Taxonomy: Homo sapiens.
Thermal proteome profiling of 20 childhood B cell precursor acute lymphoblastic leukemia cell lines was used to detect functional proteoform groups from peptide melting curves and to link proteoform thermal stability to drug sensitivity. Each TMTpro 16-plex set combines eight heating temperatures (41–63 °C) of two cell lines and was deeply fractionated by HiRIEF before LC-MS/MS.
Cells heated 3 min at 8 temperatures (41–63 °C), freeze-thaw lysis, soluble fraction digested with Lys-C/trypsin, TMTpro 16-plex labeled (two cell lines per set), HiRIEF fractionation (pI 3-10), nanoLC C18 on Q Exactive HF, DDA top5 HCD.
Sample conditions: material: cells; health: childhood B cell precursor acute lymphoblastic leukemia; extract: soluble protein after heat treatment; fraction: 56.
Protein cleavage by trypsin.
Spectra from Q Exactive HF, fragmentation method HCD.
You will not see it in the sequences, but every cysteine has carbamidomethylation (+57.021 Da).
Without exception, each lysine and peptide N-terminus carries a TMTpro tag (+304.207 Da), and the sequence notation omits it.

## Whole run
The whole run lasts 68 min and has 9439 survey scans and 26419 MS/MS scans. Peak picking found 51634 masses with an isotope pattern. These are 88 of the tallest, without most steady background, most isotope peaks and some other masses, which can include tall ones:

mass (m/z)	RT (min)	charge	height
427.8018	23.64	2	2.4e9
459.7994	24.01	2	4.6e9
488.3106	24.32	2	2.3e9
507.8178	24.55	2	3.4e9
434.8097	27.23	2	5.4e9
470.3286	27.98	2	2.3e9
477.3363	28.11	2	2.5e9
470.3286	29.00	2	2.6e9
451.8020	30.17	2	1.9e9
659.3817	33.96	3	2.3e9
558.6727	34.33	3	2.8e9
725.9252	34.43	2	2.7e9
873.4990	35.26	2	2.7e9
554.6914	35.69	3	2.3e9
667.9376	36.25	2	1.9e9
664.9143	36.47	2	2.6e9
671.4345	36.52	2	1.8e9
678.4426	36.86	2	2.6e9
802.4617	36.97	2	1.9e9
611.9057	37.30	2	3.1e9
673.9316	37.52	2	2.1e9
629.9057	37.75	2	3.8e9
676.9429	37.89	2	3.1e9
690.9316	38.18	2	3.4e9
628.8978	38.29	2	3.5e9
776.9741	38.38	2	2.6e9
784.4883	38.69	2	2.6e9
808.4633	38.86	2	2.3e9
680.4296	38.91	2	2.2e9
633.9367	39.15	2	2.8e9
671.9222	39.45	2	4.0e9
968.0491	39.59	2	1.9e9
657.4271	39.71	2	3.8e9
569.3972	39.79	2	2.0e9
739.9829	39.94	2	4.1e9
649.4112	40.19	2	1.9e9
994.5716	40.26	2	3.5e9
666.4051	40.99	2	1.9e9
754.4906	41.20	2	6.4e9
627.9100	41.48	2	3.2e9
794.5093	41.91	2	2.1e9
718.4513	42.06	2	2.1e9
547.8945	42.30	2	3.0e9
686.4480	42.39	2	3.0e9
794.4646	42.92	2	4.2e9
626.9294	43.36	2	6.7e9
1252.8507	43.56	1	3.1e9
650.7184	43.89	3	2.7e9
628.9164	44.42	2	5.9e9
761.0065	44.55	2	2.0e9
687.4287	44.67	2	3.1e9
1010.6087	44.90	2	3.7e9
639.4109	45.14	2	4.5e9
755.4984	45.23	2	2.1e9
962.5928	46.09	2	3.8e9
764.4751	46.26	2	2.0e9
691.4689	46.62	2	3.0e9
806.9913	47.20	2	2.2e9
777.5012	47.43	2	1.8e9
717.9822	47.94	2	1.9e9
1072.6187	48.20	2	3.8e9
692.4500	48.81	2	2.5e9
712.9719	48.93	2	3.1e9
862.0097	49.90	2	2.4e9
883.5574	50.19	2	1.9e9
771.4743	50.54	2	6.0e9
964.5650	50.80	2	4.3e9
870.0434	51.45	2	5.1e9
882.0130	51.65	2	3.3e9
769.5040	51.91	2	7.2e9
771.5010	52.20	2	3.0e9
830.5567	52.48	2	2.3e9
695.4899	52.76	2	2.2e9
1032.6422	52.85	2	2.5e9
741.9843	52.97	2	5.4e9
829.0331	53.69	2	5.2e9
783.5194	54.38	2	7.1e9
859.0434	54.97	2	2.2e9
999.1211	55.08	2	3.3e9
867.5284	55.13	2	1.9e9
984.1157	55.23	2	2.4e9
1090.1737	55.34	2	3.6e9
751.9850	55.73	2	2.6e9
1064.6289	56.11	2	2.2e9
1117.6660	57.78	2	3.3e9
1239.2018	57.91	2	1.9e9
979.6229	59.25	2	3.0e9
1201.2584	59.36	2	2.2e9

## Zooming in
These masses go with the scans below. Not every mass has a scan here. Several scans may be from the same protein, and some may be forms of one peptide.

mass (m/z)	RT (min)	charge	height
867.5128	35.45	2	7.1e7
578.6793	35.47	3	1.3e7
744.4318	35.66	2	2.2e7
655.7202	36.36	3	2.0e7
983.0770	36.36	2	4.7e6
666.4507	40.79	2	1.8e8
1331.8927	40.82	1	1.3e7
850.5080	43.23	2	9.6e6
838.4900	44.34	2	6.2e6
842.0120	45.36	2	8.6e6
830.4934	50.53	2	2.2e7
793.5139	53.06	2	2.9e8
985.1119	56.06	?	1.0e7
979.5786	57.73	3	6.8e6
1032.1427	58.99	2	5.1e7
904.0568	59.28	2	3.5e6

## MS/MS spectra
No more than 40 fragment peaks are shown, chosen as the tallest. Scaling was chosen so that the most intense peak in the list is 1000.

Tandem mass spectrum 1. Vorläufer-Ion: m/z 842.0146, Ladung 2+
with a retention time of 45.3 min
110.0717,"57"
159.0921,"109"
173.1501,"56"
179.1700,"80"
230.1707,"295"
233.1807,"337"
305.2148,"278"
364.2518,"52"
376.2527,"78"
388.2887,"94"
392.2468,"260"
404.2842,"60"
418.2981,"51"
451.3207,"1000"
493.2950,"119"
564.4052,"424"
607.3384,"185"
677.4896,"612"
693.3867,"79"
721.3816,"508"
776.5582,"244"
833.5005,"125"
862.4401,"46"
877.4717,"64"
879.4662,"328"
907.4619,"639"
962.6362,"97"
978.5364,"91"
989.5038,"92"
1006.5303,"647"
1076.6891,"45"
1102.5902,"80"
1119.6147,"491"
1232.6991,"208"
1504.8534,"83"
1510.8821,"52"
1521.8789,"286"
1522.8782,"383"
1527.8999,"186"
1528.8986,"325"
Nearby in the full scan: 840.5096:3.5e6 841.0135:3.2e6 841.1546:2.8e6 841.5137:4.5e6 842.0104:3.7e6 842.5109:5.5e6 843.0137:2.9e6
Candidate: STNNWVLIK
P(correct): 90%
Competing matches: n/a
Source protein: AP-3 complex subunit delta-1 (AP3D1, O14617)
Ions assigned: 159.0921 (imm(W)), 305.2148 (cleaved tag), 364.2518 (a1), 392.2468 (b1), 451.3207 (y1), 493.2950 (b2), 564.4052 (y2), 607.3384 (b3), 677.4896 (y3), 693.3867 (a4), 721.3816 (b4), 776.5582 (y4), 833.5005 (precursor-17^2), 879.4662 (a5), 907.4619 (b5), 962.6362 (y5), 978.5364 (a6), 989.5038 (b6-17), 1006.5303 (b6), 1076.6891 (y6), 1102.5902 (b7-17), 1119.6147 (b7), 1232.6991 (b8)

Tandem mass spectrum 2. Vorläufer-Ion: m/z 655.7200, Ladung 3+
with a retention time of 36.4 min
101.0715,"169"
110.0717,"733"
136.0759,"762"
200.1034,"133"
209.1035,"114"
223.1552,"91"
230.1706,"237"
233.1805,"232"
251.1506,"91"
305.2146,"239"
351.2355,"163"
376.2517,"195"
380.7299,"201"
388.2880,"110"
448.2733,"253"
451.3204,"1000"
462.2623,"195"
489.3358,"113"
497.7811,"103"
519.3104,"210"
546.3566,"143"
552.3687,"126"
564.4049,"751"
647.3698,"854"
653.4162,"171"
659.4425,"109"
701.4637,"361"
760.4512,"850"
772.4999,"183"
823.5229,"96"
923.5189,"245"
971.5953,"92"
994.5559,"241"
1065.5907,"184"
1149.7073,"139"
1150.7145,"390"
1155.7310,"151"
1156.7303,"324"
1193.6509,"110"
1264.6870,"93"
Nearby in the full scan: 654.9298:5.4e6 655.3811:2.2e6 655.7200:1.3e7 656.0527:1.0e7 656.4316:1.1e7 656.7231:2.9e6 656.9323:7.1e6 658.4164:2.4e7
Candidate: E(me)AQLYAAQAHLK
P(correct): 90%
Competing matches: n/a
Source protein: Nuclear autoantigenic sperm protein (NASP, P49321)
Ions assigned: 101.0715 (imm(Q)), 110.0717 (imm(H)), 136.0759 (imm(Y)), 200.1034 (internal AQ), 209.1035 (internal AH), 223.1552 (internal HL-28), 251.1506 (internal HL), 305.2146 (cleaved tag), 351.2355 (y3^2), 448.2733 (b1), 451.3204 (y1), 519.3104 (b2), 564.4049 (y2), 647.3698 (b3), 701.4637 (y3), 760.4512 (b4), 772.4999 (y4), 923.5189 (b5), 971.5953 (y6), 994.5559 (b6), 1065.5907 (b7), 1193.6509 (b8), 1264.6870 (b9)

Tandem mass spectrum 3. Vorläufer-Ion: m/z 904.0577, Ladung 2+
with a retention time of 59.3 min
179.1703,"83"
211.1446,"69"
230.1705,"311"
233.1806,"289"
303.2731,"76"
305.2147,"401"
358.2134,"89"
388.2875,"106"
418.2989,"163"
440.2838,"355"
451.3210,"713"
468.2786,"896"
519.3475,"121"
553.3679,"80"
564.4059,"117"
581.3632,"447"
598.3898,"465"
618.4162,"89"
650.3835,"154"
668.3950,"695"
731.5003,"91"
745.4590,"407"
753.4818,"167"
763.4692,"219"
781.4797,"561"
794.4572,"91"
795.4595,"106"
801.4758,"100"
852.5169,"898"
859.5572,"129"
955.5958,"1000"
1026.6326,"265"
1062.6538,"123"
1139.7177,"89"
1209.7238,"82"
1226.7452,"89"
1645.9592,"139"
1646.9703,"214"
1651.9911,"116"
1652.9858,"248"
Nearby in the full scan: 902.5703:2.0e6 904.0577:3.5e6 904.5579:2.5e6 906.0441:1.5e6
Candidate: YLSLAPLFFK
P(correct): 99%
Competing matches: n/a
Source protein: AP-3 complex subunit delta-1 (AP3D1, O14617)
Ions assigned: 211.1446 (internal PL), 305.2147 (cleaved tag), 358.2134 (internal PLF), 440.2838 (a1), 451.3210 (y1), 468.2786 (b1), 553.3679 (a2), 581.3632 (b2), 598.3898 (y2), 650.3835 (b3-18), 668.3950 (b3), 745.4590 (y3), 753.4818 (a4), 763.4692 (b4-18), 781.4797 (b4), 852.5169 (b5), 955.5958 (y5), 1026.6326 (y6), 1062.6538 (b7), 1139.7177 (y7), 1209.7238 (b8), 1226.7452 (y8)

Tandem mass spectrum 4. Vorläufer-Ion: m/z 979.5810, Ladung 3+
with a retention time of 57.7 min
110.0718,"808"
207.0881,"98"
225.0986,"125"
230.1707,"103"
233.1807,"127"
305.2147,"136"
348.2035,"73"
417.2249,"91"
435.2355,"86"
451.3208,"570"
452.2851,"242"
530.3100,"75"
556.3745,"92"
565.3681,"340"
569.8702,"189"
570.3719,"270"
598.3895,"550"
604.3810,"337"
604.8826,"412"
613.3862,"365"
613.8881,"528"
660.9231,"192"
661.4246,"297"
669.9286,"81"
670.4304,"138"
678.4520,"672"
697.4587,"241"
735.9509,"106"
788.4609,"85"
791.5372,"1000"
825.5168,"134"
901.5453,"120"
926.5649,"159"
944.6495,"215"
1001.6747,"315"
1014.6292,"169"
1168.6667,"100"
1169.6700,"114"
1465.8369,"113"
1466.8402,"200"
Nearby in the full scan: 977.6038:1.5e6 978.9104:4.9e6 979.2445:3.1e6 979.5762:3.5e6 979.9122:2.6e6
Candidate: FLIIPLHSLMPTVNQTQVFK via the M+2 peak
P(correct): 99%
Competing matches: n/a
Source protein: ATP-dependent DNA/RNA helicase DHX36 (DHX36, Q9H2U1)
Ions assigned: 110.0718 (imm(H)), 207.0881 (internal HS-18), 225.0986 (internal HS), 305.2147 (cleaved tag), 348.2035 (internal PLH), 435.2355 (internal PLHS), 451.3208 (y1), 452.2851 (b1), 565.3681 (b2), 569.8702 (b7^2), 570.3719 (b7^2 13C), 598.3895 (y2), 604.3810 (b8-18^2), 604.8826 (b8-18^2 13C), 613.3862 (b8^2), 613.8881 (b8^2 13C), 660.9231 (b9-18^2), 661.4246 (b9-18^2 13C), 669.9286 (b9^2), 670.4304 (b9^2 13C), 678.4520 (b3), 697.4587 (y3), 791.5372 (b4), 825.5168 (y4), 926.5649 (y5), 1001.6747 (b6), 1168.6667 (y7), 1169.6700 (y7 13C), 1465.8369 (y10), 1466.8402 (y10 13C)

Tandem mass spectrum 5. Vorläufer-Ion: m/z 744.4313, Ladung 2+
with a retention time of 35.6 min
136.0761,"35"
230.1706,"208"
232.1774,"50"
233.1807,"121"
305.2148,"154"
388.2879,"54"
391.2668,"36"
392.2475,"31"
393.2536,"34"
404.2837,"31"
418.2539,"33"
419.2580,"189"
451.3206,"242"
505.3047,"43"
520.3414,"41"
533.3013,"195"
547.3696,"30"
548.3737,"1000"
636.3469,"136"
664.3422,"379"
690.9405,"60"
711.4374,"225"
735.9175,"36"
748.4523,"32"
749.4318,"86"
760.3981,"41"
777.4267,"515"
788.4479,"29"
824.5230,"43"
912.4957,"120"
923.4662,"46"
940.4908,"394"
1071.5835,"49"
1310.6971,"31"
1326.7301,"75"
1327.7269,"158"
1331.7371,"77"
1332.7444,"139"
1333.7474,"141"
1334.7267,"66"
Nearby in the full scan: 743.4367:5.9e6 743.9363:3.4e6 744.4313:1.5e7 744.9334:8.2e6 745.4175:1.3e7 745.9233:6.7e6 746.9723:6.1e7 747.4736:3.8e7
Candidate: NNMLYPK
P(correct): 99%
Competing matches: n/a
Source protein: DNA-directed RNA polymerase II subunit RPB9 (POLR2I, P36954)
Ions assigned: 136.0761 (imm(Y)), 305.2148 (cleaved tag), 391.2668 (a1), 419.2580 (b1), 451.3206 (y1), 505.3047 (a2), 533.3013 (b2), 548.3737 (y2), 636.3469 (a3), 664.3422 (b3), 711.4374 (y3), 735.9175 (precursor-17^2), 749.4318 (a4), 760.3981 (b4-17), 777.4267 (b4), 824.5230 (y4), 912.4957 (a5), 923.4662 (b5-17), 940.4908 (b5)

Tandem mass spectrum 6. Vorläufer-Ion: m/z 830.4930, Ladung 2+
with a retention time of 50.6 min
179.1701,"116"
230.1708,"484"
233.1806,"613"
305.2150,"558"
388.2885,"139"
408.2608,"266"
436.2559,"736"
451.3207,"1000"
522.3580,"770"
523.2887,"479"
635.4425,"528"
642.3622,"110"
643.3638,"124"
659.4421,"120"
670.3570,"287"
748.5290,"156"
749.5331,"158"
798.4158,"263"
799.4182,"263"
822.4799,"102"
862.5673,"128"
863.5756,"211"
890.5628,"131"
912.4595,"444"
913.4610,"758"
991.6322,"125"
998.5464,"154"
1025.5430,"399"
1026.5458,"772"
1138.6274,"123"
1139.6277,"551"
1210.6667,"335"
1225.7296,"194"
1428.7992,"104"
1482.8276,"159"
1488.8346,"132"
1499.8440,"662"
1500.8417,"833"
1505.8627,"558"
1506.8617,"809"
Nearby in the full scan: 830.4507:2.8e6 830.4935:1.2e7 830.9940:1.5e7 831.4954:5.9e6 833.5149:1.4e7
Candidate: MSFQNLLAK
P(correct): 99%
Competing matches: n/a
Source protein: AP-3 complex subunit delta-1 (AP3D1, O14617)
Ions assigned: 305.2150 (cleaved tag), 408.2608 (a1), 436.2559 (b1), 451.3207 (y1), 522.3580 (y2), 523.2887 (b2), 635.4425 (y3), 642.3622 (a3), 670.3570 (b3), 748.5290 (y4), 798.4158 (b4), 799.4182 (b4 13C), 862.5673 (y5), 912.4595 (b5), 1025.5430 (b6), 1138.6274 (b7)

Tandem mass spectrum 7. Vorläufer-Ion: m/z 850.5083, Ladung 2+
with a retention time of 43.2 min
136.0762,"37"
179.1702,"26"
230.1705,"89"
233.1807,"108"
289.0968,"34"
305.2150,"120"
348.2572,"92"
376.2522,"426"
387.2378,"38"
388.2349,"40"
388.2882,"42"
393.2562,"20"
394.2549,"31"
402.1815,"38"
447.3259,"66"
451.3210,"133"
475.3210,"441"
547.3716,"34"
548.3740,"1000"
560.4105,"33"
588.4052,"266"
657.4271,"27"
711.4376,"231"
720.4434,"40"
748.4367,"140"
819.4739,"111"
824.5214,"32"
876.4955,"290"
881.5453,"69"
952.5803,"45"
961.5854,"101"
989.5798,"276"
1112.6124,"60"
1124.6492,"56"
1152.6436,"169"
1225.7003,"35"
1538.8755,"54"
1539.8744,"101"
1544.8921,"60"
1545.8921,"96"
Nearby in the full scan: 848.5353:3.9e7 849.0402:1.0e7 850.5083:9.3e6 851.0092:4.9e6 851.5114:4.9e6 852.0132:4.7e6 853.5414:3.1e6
Candidate: AVICAGLYPK
P(correct): 99%
Competing matches: n/a
Source protein: ATP-dependent DNA/RNA helicase DHX36 (DHX36, Q9H2U1)
Ions assigned: 136.0762 (imm(Y)), 289.0968 (internal CAG), 305.2150 (cleaved tag), 348.2572 (a1), 376.2522 (b1), 402.1815 (internal ICAG), 447.3259 (a2), 451.3210 (y1), 475.3210 (b2), 548.3740 (y2), 560.4105 (a3), 588.4052 (b3), 711.4376 (y3), 720.4434 (a4), 748.4367 (b4), 819.4739 (b5), 824.5214 (y4), 876.4955 (b6), 881.5453 (y5), 952.5803 (y6), 961.5854 (a7), 989.5798 (b7), 1112.6124 (y7), 1124.6492 (a8), 1152.6436 (b8), 1225.7003 (y8)

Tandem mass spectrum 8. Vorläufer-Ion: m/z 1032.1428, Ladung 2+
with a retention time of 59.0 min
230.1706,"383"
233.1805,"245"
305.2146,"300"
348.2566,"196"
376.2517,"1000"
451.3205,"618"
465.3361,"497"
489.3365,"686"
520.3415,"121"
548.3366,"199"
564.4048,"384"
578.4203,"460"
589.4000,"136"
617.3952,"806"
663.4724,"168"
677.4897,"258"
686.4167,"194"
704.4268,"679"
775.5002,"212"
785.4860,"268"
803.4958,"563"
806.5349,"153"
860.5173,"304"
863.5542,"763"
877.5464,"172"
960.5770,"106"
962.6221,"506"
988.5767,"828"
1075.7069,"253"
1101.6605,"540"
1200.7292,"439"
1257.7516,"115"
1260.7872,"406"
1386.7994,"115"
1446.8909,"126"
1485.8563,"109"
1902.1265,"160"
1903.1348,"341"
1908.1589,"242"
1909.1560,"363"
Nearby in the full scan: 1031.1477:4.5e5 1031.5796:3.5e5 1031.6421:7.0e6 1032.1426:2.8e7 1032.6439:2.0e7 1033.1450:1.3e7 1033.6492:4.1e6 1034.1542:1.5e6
Candidate: unknown

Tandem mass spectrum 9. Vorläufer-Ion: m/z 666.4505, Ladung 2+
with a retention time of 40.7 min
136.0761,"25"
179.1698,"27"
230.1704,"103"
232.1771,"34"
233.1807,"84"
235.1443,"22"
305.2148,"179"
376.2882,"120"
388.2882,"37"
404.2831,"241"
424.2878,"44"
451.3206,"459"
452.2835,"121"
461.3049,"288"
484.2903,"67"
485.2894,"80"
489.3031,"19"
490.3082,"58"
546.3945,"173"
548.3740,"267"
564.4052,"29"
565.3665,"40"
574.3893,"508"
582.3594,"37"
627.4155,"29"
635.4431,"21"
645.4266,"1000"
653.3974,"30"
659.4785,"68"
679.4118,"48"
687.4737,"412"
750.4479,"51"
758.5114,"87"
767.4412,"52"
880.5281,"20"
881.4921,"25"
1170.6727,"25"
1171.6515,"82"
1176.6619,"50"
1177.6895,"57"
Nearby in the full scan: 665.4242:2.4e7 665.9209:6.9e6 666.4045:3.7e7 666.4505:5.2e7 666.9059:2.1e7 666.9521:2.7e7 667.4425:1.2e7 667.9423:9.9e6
Candidate: VGIIPPK
P(correct): 99%
Competing matches: n/a
Source protein: 26S proteasome regulatory subunit 10B (PSMC6, P62333)
Ions assigned: 305.2148 (cleaved tag), 376.2882 (a1), 404.2831 (b1), 451.3206 (y1), 461.3049 (b2), 546.3945 (a3), 548.3740 (y2), 574.3893 (b3), 627.4155 (y3-18), 645.4266 (y3), 659.4785 (a4), 687.4737 (b4), 758.5114 (y4)

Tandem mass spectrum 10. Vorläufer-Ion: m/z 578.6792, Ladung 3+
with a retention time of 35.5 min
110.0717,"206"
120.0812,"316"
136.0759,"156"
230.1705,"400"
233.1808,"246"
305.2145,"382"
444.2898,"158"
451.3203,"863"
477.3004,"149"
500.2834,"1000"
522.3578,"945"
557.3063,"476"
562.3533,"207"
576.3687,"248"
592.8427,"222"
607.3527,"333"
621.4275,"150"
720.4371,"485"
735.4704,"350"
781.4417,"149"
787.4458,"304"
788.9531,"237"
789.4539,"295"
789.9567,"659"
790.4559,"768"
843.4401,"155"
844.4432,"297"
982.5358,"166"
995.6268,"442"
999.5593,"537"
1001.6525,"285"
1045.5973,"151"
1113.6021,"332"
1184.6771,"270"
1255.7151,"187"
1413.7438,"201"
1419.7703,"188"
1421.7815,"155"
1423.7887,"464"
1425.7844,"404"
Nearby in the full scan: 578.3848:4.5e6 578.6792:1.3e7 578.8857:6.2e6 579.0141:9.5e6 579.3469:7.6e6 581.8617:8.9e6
Candidate: RYIFDNVAK
P(correct): 99%
Competing matches: n/a
Source protein: Reticulocalbin-1 (RCN1, Q15293)
Ions assigned: 120.0812 (imm(F)), 136.0759 (imm(Y)), 305.2145 (cleaved tag), 451.3203 (y1), 500.2834 (b5^2), 522.3578 (y2), 557.3063 (b6^2), 607.3527 (b2-17), 621.4275 (y3), 720.4371 (b3-17), 735.4704 (y4), 982.5358 (b5-17), 999.5593 (b5), 1113.6021 (b6)

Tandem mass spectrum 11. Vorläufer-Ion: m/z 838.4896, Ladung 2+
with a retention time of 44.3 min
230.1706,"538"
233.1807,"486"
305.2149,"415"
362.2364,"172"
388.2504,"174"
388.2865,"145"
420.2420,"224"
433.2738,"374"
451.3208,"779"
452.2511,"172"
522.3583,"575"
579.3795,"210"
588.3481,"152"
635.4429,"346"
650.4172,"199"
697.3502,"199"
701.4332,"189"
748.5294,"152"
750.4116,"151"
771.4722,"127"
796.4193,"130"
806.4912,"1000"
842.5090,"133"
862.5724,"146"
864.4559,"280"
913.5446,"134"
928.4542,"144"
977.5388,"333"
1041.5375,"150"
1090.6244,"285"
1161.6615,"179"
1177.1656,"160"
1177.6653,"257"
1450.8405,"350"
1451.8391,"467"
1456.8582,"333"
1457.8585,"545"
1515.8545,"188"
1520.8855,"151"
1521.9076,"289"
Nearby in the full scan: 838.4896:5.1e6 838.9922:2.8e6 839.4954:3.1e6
Against scan 6, this peptide measures about 15.99 Da heavier. Recurring here: that scan's y1, y2, y3, y4 and y5. Moved by the same mass: that scan's b1 to 452.2511, b5 to 928.4542, b6 to 1041.5375.
Candidate: M(ox)SFQNLLAK
P(correct): 99%
Competing matches: n/a
Source protein: AP-3 complex subunit delta-1 (AP3D1, O14617)
Ions assigned: 305.2149 (cleaved tag), 451.3208 (y1), 452.2511 (b1), 522.3583 (y2), 635.4429 (y3), 748.5294 (y4), 750.4116 (b4-64), 806.4912 (precursor-64^2), 862.5724 (y5), 864.4559 (b5-64), 928.4542 (b5), 977.5388 (b6-64), 1041.5375 (b6), 1090.6244 (b7-64), 1161.6615 (b8-64)
Apparently also in the isolation window: DYNVTANSKLVIITAGAR, charge 3, m/z 838.82; its peaks: 588.3481 (y6), 697.3502 (b3), 701.4332 (y7), 796.4193 (b4)

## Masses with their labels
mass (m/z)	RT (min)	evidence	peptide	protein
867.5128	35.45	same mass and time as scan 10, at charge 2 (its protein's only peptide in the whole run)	RYIFDNVAK	RCN1 (rests on one peptide)
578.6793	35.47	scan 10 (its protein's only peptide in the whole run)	RYIFDNVAK	RCN1 (rests on one peptide)
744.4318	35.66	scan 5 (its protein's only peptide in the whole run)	NNMLYPK	POLR2I (rests on one peptide)
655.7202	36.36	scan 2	E(me)AQLYAAQAHLK	NASP
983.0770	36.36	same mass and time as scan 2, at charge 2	E(me)AQLYAAQAHLK	NASP
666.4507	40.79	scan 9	VGIIPPK	PSMC6
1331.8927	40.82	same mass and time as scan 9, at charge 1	VGIIPPK	PSMC6
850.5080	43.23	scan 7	AVICAGLYPK	DHX36
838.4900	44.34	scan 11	M(ox)SFQNLLAK	AP3D1
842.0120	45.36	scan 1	STNNWVLIK	AP3D1
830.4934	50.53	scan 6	MSFQNLLAK	AP3D1
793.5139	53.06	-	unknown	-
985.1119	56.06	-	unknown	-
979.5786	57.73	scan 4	FLIIPLHSLMPTVNQTQVFK via the M+2 peak	DHX36
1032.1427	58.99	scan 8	unknown	-
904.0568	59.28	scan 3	YLSLAPLFFK	AP3D1

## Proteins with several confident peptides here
- Scans 1, 3, 6 and 11: 3 peptides of AP-3 complex subunit delta-1 (AP3D1, O14617). These scans cover residues 218-227, 232-240 and 1079-1087 of its 1153 residues.
- Scans 4 and 7: 2 peptides of ATP-dependent DNA/RNA helicase DHX36 (DHX36, Q9H2U1). These scans cover residues 519-538 and 833-842 of its 1008 residues.